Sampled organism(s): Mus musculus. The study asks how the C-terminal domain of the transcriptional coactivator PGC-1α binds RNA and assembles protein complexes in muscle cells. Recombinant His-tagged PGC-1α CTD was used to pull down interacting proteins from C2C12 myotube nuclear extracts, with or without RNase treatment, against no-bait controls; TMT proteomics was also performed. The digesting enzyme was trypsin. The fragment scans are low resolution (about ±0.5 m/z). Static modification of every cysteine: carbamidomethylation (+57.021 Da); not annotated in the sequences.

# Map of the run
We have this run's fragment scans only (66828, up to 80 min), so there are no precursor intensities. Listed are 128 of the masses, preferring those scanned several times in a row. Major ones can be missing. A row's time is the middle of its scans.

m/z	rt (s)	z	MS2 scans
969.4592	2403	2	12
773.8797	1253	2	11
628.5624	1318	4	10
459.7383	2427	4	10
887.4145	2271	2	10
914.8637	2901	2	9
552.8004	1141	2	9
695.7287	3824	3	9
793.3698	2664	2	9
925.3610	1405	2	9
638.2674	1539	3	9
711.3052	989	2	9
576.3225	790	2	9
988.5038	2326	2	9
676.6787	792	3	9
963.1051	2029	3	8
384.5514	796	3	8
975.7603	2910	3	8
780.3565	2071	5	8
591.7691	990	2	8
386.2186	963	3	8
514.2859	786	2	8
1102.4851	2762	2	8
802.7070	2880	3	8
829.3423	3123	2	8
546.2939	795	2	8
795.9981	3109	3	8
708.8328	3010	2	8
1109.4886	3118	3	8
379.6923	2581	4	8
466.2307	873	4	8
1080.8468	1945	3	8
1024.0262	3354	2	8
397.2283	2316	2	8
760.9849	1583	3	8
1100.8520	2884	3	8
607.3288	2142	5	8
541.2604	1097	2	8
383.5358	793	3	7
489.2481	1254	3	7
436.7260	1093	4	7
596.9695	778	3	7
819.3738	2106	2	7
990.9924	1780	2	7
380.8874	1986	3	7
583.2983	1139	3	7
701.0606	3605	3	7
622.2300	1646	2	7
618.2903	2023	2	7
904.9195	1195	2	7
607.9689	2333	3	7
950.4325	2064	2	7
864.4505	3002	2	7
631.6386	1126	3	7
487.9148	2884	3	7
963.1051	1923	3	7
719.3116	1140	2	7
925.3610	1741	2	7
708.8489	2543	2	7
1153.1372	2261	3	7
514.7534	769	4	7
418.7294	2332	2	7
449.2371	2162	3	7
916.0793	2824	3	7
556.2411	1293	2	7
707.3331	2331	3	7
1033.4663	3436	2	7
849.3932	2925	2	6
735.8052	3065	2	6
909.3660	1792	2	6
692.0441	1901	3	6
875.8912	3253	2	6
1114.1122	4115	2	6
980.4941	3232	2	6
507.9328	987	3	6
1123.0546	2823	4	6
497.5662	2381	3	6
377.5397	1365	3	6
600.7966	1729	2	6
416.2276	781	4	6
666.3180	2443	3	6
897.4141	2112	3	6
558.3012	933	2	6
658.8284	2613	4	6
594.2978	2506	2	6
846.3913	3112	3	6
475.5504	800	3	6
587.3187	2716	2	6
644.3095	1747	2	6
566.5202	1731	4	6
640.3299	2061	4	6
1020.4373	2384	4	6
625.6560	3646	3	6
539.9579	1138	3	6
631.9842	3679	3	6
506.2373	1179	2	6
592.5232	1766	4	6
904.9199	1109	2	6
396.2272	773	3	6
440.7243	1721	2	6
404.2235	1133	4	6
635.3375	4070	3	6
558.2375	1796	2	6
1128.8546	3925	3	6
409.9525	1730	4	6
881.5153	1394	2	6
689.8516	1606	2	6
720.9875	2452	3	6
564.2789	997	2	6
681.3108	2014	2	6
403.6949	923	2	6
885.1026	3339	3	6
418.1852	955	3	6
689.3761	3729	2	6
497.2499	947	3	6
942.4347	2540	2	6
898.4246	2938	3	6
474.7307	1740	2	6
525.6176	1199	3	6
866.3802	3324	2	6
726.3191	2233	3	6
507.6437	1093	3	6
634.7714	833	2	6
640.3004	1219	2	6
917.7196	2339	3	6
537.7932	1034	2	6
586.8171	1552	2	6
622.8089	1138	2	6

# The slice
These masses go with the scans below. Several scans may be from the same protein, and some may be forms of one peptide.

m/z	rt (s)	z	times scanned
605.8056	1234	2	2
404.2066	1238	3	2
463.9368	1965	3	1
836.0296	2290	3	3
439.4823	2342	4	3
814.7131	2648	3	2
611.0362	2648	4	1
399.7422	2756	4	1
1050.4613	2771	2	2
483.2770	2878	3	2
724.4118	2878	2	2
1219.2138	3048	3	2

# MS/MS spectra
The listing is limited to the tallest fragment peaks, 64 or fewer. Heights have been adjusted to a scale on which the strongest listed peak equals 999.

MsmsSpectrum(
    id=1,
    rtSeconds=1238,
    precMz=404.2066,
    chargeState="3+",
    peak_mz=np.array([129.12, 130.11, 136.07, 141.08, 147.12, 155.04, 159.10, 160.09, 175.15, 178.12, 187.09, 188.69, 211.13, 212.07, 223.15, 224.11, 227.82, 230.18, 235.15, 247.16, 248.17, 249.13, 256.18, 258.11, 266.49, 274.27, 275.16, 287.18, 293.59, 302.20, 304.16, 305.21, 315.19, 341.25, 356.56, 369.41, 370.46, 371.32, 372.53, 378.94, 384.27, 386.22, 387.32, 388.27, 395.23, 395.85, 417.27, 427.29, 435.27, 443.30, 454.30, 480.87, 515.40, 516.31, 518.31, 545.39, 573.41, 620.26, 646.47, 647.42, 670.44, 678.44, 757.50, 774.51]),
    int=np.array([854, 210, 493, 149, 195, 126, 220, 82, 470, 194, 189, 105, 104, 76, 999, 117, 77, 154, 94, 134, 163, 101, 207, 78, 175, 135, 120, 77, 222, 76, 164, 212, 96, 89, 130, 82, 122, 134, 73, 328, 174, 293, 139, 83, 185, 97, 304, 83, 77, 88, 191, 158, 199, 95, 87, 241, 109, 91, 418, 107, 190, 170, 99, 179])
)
Labelled peaks:
175.15	y1+
304.16	y2+
417.27	y3+
545.39	y4+
646.47	y5+
774.51	y6+
302.20	y7+++
480.87	y8++
454.30	b8++
287.18	y2-NH3+
378.94	y6-H2O++
223.15	a2+
136.07	Y immonium
647.42	y5+ M+1
Candidate: SYGEQTKIER (prob. 99%)
Protein: Insulin-like growth factor-binding protein 5 (Igfbp5, Q07079)

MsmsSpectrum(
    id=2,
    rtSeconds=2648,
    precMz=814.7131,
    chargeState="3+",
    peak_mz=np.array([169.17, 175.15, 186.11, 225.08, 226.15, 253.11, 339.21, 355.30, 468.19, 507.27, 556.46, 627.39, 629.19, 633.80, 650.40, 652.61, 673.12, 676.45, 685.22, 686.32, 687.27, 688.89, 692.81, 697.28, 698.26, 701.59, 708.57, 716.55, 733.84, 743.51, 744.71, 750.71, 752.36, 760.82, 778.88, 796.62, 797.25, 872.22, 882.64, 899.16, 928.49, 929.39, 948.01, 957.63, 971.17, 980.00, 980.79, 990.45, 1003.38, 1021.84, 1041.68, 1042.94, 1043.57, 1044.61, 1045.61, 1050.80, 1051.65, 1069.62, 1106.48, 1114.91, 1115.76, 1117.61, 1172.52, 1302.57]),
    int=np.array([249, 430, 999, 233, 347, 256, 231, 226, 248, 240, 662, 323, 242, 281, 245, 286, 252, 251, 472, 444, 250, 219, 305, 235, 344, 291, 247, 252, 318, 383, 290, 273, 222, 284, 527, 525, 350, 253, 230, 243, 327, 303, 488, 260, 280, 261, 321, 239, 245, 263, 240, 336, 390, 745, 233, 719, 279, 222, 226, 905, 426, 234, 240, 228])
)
Labelled peaks:
175.15	y1+
556.46	y4+
685.22	y5+
928.49	y7+
1043.57	y8+
1172.52	y9+
1021.84	y16++
1050.80	y17++
1114.91	y18++
743.51	y18+++
468.19	y3-NH3+
1041.68	y17-H2O++
650.40	b6-H2O+
186.11	a2+
Candidate: NVKGIRDDIEEEDDQEAYFR picked at isotope +1 (prob. 90%)
Protein: ATP-dependent RNA helicase DDX42 (Ddx42, Q810A7)

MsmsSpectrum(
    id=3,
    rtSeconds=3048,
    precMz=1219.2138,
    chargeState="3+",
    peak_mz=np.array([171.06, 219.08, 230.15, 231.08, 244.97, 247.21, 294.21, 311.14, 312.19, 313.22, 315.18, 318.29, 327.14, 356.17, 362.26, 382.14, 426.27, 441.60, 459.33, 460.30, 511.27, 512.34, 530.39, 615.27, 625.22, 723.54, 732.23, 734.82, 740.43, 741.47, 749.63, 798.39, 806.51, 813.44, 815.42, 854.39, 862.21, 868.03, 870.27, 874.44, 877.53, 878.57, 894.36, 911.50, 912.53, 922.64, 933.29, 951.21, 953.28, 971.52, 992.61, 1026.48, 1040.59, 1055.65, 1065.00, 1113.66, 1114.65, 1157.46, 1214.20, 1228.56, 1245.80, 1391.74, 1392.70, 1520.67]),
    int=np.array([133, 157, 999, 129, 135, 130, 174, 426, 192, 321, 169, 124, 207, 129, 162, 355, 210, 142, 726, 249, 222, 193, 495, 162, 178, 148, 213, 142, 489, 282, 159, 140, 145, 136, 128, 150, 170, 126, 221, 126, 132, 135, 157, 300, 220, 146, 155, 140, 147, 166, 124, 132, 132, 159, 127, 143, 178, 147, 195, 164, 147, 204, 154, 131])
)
Labelled peaks:
362.26	y3+
459.33	y4+
230.15	y4++
530.39	y5+
740.43	y7+
854.39	y8+
911.50	y9+
1026.48	y10+
1113.66	y11+
1228.56	y12+
1391.74	y13+
1520.67	y14+
874.44	y16++
311.14	b2+
382.14	b3+
511.27	b4+
625.22	b5+
313.22	b5++
894.36	b8+
460.30	y4+ M+1
741.47	y7+ M+1
912.53	y9+ M+1
1392.70	y13+ M+1
Candidate: YM[+15.9949]AENPTAGVVQEEEEDNLEYDSDGNPIAPSKK (prob. 99%)
Protein: ATP-dependent RNA helicase DDX42 (Ddx42, Q810A7)

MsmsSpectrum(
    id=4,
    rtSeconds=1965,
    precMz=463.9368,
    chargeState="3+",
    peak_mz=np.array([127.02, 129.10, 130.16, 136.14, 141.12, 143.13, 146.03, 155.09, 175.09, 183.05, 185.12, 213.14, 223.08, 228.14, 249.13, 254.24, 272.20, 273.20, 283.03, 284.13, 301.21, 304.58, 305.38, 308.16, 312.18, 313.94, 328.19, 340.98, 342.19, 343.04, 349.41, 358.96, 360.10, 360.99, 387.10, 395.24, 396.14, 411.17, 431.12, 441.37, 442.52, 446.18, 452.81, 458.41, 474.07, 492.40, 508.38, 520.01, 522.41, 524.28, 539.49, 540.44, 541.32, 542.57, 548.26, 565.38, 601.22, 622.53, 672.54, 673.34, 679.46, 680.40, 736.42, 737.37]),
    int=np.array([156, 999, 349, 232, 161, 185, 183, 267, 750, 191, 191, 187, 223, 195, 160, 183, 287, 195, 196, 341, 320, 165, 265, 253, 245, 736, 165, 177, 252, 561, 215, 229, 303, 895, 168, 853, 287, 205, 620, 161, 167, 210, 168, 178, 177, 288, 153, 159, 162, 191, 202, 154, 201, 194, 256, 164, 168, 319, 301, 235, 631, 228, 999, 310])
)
Labelled peaks:
175.09	y1+
395.24	y3+
508.38	y4+
565.38	y5+
622.53	y6+
679.46	y7+
736.42	y8+
541.32	b5+
136.14	Y immonium
396.14	y3+ M+1
680.40	y7+ M+1
737.37	y8+ M+1
Candidate: GKKLNIGGGGLGYR (prob. 99%)
Protein: ATP-dependent RNA helicase DDX42 (Ddx42, Q810A7)

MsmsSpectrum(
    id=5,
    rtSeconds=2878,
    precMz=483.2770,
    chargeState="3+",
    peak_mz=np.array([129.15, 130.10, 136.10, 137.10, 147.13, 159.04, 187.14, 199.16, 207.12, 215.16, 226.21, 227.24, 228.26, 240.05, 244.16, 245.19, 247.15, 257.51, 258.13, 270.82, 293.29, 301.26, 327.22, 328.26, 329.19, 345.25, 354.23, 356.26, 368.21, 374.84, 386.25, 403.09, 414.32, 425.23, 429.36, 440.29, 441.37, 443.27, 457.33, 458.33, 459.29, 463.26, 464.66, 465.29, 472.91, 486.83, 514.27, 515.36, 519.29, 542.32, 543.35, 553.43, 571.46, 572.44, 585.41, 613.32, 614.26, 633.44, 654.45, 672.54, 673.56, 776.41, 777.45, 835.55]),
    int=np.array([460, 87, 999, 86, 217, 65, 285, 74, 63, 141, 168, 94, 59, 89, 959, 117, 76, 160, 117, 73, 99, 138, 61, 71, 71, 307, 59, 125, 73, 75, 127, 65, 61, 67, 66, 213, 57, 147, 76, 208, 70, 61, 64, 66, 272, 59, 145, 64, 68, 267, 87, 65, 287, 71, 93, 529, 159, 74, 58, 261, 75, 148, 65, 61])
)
Labelled peaks:
147.13	y1+
244.16	y2+
345.25	y3+
458.33	y4+
571.46	y5+
672.54	y6+
835.55	y7+
258.13	b3+
386.25	b4+
443.27	b5+
542.32	b6+
613.32	b7+
776.41	b8+
226.21	y2-H2O+
327.22	y3-H2O+
328.26	y3-NH3+
440.29	y4-H2O+
553.43	y5-H2O+
654.45	y6-H2O+
240.05	b3-H2O+
368.21	b4-H2O+
425.23	b5-H2O+
129.15	b2+ or y1-H2O+
136.10	Y immonium
459.29	y4+ M+1
543.35	b6+ M+1
572.44	y5+ M+1
614.26	b7+ M+1
673.56	y6+ M+1
777.45	b8+ M+1
Candidate: AGEKGVAYTLLTPK (prob. 99%)
Protein: ATP-dependent RNA helicase DDX42 (Ddx42, Q810A7)

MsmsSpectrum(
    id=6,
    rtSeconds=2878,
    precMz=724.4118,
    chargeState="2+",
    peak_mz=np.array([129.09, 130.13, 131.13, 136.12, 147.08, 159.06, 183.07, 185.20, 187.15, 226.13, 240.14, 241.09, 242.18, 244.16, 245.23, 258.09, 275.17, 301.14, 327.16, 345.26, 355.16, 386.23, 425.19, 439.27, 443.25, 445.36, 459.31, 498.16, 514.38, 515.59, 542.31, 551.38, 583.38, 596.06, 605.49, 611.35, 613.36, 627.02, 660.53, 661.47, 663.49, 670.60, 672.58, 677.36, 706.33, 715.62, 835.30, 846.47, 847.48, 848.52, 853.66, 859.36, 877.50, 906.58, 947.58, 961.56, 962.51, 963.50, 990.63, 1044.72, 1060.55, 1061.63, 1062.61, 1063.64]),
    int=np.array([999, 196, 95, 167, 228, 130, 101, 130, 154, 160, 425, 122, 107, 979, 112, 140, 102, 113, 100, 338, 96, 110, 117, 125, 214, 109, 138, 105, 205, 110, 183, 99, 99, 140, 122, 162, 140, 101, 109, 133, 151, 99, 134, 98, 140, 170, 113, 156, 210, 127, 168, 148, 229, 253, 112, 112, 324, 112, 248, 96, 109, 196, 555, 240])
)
The same neutral mass as scan 5, in a different charge state and at about the same time. Recurring here: that scan's b4+, b5+, b6+, b7+, y1+, y2+, y3+ and y6+.
Labelled peaks:
147.08	y1+
244.16	y2+
345.26	y3+
672.58	y6+
906.58	y8+
1062.61	y10+
596.06	y11++
660.53	y12++
129.09	b2+
258.09	b3+
386.23	b4+
443.25	b5+
542.31	b6+
613.36	b7+
877.50	b9+
990.63	b10+
226.13	y2-H2O+
240.14	b3-H2O+
425.19	b5-H2O+
859.36	b9-H2O+
514.38	a6+
962.51	a10+
715.62	precursor-H2O++
136.12	Y immonium
1063.64	y10+ M+1
Candidate: AGEKGVAYTLLTPK (prob. 99%)
Protein: ATP-dependent RNA helicase DDX42 (Ddx42, Q810A7)

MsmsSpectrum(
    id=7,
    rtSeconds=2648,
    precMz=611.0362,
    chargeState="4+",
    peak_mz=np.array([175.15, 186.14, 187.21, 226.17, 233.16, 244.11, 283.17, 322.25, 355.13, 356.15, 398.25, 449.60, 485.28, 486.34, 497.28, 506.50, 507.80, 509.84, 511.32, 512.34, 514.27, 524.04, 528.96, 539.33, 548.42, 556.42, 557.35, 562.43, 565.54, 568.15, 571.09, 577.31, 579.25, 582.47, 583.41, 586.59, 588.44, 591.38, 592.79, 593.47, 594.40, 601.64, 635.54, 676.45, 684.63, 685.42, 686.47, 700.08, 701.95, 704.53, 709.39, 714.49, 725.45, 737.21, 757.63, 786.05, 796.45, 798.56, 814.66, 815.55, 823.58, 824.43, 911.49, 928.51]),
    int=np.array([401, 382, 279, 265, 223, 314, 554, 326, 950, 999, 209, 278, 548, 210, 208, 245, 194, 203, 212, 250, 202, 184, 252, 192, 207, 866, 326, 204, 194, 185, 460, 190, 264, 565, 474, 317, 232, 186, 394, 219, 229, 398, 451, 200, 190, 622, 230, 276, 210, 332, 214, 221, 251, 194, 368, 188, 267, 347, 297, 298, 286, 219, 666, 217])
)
Labelled peaks:
175.15	y1+
322.25	y2+
485.28	y3+
556.42	y4+
685.42	y5+
928.51	y7+
512.34	b5+
506.50	b9++
571.09	b10++
635.54	b11++
700.08	b12++
757.63	b13++
539.33	y4-NH3+
796.45	y6-NH3+
186.14	a2+
486.34	y3+ M+1
557.35	y4+ M+1
686.47	y5+ M+1
Candidate: NVKGIRDDIEEEDDQEAYFR (prob. 99%)
Protein: ATP-dependent RNA helicase DDX42 (Ddx42, Q810A7)

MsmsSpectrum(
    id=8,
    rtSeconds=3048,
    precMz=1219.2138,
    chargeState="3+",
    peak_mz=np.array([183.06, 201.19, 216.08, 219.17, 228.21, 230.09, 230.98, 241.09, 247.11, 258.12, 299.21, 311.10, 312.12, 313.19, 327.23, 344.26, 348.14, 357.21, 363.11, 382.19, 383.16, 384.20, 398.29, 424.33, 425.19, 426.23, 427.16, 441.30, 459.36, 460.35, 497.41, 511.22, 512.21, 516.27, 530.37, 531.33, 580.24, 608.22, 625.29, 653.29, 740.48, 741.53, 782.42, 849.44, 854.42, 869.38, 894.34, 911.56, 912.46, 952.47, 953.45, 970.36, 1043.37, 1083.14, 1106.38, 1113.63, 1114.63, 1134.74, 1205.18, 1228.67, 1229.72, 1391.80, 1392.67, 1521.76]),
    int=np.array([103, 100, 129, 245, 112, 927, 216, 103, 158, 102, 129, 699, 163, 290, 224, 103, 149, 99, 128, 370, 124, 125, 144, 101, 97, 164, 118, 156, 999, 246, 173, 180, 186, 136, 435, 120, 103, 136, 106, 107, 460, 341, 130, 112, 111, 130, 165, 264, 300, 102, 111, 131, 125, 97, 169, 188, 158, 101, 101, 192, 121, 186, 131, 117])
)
The same precursor as scan 3 and at about the same time. Recurring here: that scan's y4++, y5+, y7+, y8+, y9+, y11+, y12+ and y13+.
Labelled peaks:
459.36	y4+
230.09	y4++
530.37	y5+
740.48	y7+
854.42	y8+
911.56	y9+
1113.63	y11+
1228.67	y12+
1391.80	y13+
311.10	b2+
382.19	b3+
511.22	b4+
625.29	b5+
894.34	b8+
344.26	y3-H2O+
441.30	y4-H2O+
608.22	b5-NH3+
383.16	b3+ M+1
460.35	y4+ M+1
531.33	y5+ M+1
1114.63	y11+ M+1
1229.72	y12+ M+1
1392.67	y13+ M+1
Candidate: YM[+15.9949]AENPTAGVVQEEEEDNLEYDSDGNPIAPSKK (prob. 90%)
Protein: ATP-dependent RNA helicase DDX42 (Ddx42, Q810A7)

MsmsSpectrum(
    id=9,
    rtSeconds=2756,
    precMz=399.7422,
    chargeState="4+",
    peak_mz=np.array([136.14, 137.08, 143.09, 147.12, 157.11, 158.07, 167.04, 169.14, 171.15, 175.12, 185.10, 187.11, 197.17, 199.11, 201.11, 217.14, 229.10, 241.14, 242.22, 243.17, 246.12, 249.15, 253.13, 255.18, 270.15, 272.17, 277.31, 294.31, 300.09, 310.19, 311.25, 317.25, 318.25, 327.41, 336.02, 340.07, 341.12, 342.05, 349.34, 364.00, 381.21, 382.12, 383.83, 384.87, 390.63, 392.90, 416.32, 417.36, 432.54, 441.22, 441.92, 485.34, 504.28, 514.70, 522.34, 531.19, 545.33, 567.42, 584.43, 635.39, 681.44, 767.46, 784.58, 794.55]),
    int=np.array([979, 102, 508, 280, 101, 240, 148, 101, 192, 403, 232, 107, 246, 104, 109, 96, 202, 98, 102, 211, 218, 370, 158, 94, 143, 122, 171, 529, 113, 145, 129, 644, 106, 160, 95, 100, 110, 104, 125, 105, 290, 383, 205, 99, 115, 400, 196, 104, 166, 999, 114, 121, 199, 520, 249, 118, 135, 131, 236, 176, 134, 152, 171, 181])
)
Labelled peaks:
175.12	y1+
246.12	y2+
317.25	y3+
416.32	y4+
485.34	b4+
243.17	b4++
681.44	b6+
794.55	b7+
157.11	y1-H2O+
Candidate: KKDIPVLVATDVAAR (prob. 99%)
Protein: ATP-dependent RNA helicase DDX42 (Ddx42, Q810A7)

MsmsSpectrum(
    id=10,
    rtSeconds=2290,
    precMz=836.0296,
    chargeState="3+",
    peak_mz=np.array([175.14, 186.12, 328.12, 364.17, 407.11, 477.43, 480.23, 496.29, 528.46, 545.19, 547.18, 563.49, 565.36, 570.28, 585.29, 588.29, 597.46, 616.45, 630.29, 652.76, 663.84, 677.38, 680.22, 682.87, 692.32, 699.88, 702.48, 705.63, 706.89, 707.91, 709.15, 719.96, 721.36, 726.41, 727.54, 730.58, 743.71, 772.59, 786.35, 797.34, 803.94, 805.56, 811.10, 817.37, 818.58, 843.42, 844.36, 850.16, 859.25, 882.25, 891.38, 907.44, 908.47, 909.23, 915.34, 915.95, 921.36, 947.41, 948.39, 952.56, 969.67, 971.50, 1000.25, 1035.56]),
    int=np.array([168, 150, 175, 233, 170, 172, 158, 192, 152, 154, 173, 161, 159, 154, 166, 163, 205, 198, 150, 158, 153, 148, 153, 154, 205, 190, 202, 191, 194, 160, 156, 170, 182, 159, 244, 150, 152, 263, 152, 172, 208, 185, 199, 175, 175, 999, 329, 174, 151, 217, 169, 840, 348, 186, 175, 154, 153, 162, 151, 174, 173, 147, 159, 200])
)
Labelled peaks:
175.14	y1+
565.36	y5+
907.44	y9+
1035.56	y10+
699.88	y13++
882.25	y16++
947.41	y17++
971.50	b18++
547.18	y5-H2O+
496.29	b5-H2O+
908.47	y9+ M+1
Candidate: GNNNNVMSNYEAYKPSTGAM[+15.9949]GDR (prob. 90%)
Protein: ATP-dependent RNA helicase DDX42 (Ddx42, Q810A7)

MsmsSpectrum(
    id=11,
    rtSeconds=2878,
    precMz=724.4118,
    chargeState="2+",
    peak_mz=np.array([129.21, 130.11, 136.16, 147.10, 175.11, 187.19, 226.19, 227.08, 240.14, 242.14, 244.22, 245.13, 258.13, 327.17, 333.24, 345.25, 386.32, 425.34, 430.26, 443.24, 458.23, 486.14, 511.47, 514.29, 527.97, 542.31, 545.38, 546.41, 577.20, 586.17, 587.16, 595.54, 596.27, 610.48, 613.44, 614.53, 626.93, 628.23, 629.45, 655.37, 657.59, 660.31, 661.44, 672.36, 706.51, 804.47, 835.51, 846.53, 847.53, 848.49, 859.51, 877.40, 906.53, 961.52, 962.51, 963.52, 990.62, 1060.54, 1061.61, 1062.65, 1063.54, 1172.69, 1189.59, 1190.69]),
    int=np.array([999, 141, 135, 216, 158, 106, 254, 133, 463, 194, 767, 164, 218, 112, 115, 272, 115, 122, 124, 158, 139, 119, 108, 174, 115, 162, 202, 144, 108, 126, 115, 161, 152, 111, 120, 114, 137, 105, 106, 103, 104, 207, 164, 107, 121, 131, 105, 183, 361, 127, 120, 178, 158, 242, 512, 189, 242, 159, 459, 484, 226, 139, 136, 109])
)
Same precursor as scan 6 and at about the same time. The peaks in common include that scan's b9+, b10+, y1+, y2+, y3+, y6+, y8+ and y10+.
Labelled peaks:
147.10	y1+
244.22	y2+
345.25	y3+
458.23	y4+
672.36	y6+
835.51	y7+
906.53	y8+
1062.65	y10+
258.13	b3+
386.32	b4+
443.24	b5+
542.31	b6+
613.44	b7+
877.40	b9+
990.62	b10+
226.19	y2-H2O+
1172.69	y11-H2O+
240.14	b3-H2O+
425.34	b5-H2O+
859.51	b9-H2O+
514.29	a6+
962.51	a10+
129.21	b2+ or y1-H2O+
596.27	b7-NH3+ or y11++
136.16	Y immonium
1063.54	y10+ M+1
Candidate: AGEKGVAYTLLTPK (prob. 99%)
Protein: ATP-dependent RNA helicase DDX42 (Ddx42, Q810A7)

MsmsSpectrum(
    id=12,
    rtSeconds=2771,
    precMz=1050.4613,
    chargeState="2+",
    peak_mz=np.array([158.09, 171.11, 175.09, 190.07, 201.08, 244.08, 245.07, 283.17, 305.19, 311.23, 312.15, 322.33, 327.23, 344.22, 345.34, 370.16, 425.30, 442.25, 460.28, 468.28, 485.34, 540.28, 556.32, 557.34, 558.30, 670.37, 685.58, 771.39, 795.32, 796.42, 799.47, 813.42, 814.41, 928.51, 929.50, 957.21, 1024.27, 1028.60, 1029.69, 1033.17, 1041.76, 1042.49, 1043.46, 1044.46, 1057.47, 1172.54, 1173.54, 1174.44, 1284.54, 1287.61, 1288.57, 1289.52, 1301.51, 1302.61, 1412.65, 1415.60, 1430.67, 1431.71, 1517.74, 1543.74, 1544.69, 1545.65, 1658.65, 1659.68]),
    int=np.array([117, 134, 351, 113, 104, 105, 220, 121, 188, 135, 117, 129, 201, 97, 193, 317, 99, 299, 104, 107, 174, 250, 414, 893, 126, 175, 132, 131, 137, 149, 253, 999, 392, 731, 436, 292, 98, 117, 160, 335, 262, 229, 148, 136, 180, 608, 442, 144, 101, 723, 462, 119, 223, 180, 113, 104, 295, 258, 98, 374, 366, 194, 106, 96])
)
Against scan 7, this peptide measures about 341.21 Da lighter. The peaks in common include scan 7's y1+, y2+, y3+ and y4+. Shifted by that mass: scan 7's b5+ to 171.11 (b2+ here).
Labelled peaks:
175.09	y1+
322.33	y2+
485.34	y3+
556.32	y4+
813.42	y6+
1043.46	y8+
1172.54	y9+
1301.51	y10+
1430.67	y11+
1543.74	y12+
1658.65	y13+
171.11	b2+
327.23	b3+
442.25	b4+
557.34	b5+
670.37	b6+
799.47	b7+
1057.47	b9+
1287.61	b11+
1415.60	b12+
158.09	y1-NH3+
305.19	y2-NH3+
468.28	y3-NH3+
796.42	y6-NH3+
1284.54	y10-NH3+
1412.65	y11-H2O+
425.30	b4-NH3+
540.28	b5-NH3+
771.39	a7+
928.51	y7+ or b8+
1041.76	precursor-H2O++
558.30	b5+ M+1
814.41	y6+ M+1
1173.54	y9+ M+1
1288.57	b11+ M+1
1302.61	y10+ M+1
1431.71	y11+ M+1
1659.68	y13+ M+1
Candidate: GIRDDIEEEDDQEAYFR (prob. 99%)
Protein: ATP-dependent RNA helicase DDX42 (Ddx42, Q810A7)

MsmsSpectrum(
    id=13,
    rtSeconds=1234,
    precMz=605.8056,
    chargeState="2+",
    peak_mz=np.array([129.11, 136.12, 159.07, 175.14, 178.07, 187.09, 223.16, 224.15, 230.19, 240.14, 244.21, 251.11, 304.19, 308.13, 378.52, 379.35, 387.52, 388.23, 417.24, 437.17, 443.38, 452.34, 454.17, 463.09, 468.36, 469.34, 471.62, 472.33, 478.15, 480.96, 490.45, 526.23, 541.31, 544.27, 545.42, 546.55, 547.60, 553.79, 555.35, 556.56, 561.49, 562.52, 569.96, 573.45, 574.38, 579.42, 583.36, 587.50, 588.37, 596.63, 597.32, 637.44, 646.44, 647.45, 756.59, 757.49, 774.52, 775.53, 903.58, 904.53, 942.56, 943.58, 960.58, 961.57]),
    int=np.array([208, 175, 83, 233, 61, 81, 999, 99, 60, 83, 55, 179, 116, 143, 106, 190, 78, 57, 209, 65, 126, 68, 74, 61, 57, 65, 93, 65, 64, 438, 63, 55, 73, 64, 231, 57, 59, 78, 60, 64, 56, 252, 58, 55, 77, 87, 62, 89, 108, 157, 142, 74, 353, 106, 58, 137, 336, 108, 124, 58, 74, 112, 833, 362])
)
Same neutral mass as scan 1, at another charge and at about the same time. The peaks in common include scan 1's y1+, y2+, y3+, y4+, y5+, y6+ and y8++.
Labelled peaks:
175.14	y1+
304.19	y2+
417.24	y3+
545.42	y4+
646.44	y5+
774.52	y6+
903.58	y7+
452.34	y7++
960.58	y8+
480.96	y8++
562.52	y9++
251.11	b2+
308.13	b3+
437.17	b4+
756.59	y6-H2O+
757.49	y6-NH3+
443.38	y7-H2O++
942.56	y8-H2O+
943.58	y8-NH3+
223.16	a2+
136.12	Y immonium
546.55	y4+ M+1
647.45	y5+ M+1
775.53	y6+ M+1
904.53	y7+ M+1
961.57	y8+ M+1
Candidate: SYGEQTKIER (prob. 99%)
Protein: Insulin-like growth factor-binding protein 5 (Igfbp5, Q07079)

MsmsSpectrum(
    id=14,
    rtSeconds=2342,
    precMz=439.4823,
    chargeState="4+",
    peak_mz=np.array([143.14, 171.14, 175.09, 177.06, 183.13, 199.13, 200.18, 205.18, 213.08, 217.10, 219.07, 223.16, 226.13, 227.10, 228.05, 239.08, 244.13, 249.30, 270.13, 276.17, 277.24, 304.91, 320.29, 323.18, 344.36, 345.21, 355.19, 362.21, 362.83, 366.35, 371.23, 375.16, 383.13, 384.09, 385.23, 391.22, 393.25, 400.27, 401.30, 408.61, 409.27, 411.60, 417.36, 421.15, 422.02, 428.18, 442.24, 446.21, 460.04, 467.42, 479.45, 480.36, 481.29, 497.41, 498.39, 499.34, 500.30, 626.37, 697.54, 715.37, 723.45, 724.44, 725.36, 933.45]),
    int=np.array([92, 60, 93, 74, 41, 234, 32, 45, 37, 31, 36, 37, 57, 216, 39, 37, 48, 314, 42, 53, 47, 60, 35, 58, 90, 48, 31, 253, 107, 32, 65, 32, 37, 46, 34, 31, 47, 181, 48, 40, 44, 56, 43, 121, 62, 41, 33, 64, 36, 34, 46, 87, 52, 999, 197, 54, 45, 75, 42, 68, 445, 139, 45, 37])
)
Labelled peaks:
175.09	y1+
400.27	y3+
497.41	y4+
249.30	y4++
626.37	y5+
723.45	y6+
362.21	y6++
217.10	b2+
446.21	b4+
715.37	b7+
933.45	b9+
467.42	b9++
480.36	y4-NH3+
199.13	b2-H2O+
428.18	b4-H2O+
401.30	y3+ M+1
498.39	y4+ M+1
724.44	y6+ M+1
Candidate: TDKTPDGFAVPEPPKR (prob. 99%)
Protein: ATP-dependent RNA helicase DDX42 (Ddx42, Q810A7)

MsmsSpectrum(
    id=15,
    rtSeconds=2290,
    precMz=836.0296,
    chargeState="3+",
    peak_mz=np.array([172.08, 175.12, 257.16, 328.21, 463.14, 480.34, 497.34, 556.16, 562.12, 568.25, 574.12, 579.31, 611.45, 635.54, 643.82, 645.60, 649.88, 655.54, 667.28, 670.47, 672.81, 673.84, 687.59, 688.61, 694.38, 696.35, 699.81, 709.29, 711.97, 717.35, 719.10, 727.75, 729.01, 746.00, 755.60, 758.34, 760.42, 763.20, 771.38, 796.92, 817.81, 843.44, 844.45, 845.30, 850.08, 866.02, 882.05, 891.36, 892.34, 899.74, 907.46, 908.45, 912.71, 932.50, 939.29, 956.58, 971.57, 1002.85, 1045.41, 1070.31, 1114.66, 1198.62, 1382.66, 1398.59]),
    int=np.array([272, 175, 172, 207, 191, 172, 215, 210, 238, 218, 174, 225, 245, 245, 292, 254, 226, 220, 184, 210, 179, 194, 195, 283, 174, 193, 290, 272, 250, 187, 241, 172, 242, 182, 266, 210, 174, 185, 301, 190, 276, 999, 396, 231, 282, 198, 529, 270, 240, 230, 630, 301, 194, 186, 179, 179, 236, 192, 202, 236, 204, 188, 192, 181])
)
The same precursor as scan 10 and at about the same time. Shared peaks include that scan's b18++, y1+, y9+, y13++ and y16++.
Labelled peaks:
175.12	y1+
907.46	y9+
1198.62	y11+
635.54	y12++
1398.59	y13+
699.81	y13++
882.05	y16++
172.08	b2+
971.57	b18++
908.45	y9+ M+1
Candidate: GNNNNVMSNYEAYKPSTGAM[+15.9949]GDR (prob. 90%)
Protein: ATP-dependent RNA helicase DDX42 (Ddx42, Q810A7)

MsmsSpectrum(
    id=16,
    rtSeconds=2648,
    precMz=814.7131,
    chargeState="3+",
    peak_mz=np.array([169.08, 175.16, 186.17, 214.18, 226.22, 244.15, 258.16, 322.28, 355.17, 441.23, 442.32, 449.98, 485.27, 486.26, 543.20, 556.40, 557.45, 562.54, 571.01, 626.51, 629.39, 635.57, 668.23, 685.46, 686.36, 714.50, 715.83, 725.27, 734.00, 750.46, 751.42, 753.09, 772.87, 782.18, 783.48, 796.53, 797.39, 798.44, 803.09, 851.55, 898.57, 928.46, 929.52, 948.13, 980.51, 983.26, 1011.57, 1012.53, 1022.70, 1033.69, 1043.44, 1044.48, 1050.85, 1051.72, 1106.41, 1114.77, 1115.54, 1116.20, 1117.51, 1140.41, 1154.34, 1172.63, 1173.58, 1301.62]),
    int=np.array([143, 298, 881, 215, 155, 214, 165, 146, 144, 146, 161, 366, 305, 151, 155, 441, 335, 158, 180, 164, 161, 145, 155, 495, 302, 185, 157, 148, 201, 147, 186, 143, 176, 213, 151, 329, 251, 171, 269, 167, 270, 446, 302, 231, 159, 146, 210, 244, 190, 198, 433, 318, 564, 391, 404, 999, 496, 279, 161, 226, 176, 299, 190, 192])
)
Labelled peaks:
175.16	y1+
322.28	y2+
485.27	y3+
556.40	y4+
685.46	y5+
928.46	y7+
1043.44	y8+
1172.63	y9+
1301.62	y10+
715.83	y11++
1050.85	y17++
1114.77	y18++
214.18	b2+
783.48	b7+
898.57	b8+
449.98	b8++
1011.57	b9+
571.01	b10++
635.57	b11++
626.51	b11-H2O++
186.17	a2+
929.52	y7+ M+1
1044.48	y8+ M+1
1173.58	y9+ M+1
Candidate: NVKGIRDDIEEEDDQEAYFR picked at isotope +1 (prob. 99%)
Protein: ATP-dependent RNA helicase DDX42 (Ddx42, Q810A7)

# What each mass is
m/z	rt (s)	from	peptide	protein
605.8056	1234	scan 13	SYGEQTKIER	Igfbp5
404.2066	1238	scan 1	SYGEQTKIER	Igfbp5
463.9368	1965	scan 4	GKKLNIGGGGLGYR	Ddx42
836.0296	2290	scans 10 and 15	GNNNNVMSNYEAYKPSTGAM[+15.9949]GDR	Ddx42
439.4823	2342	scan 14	TDKTPDGFAVPEPPKR	Ddx42
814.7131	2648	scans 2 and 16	NVKGIRDDIEEEDDQEAYFR picked at isotope +1	Ddx42
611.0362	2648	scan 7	NVKGIRDDIEEEDDQEAYFR	Ddx42
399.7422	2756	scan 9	KKDIPVLVATDVAAR	Ddx42
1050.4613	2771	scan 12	GIRDDIEEEDDQEAYFR	Ddx42
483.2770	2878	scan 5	AGEKGVAYTLLTPK	Ddx42
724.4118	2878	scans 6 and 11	AGEKGVAYTLLTPK	Ddx42
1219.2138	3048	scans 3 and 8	YM[+15.9949]AENPTAGVVQEEEEDNLEYDSDGNPIAPSKK	Ddx42

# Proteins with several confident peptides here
- Scans 2, 3, 4, 5, 6, 7, 8, 9, 10, 11, 12, 14, 15 and 16: 8 peptides of ATP-dependent RNA helicase DDX42 (Ddx42, Q810A7). These scans cover residues 143-195, 546-560, 592-605, 648-661, 674-696 and 907-922 of its 929 residues.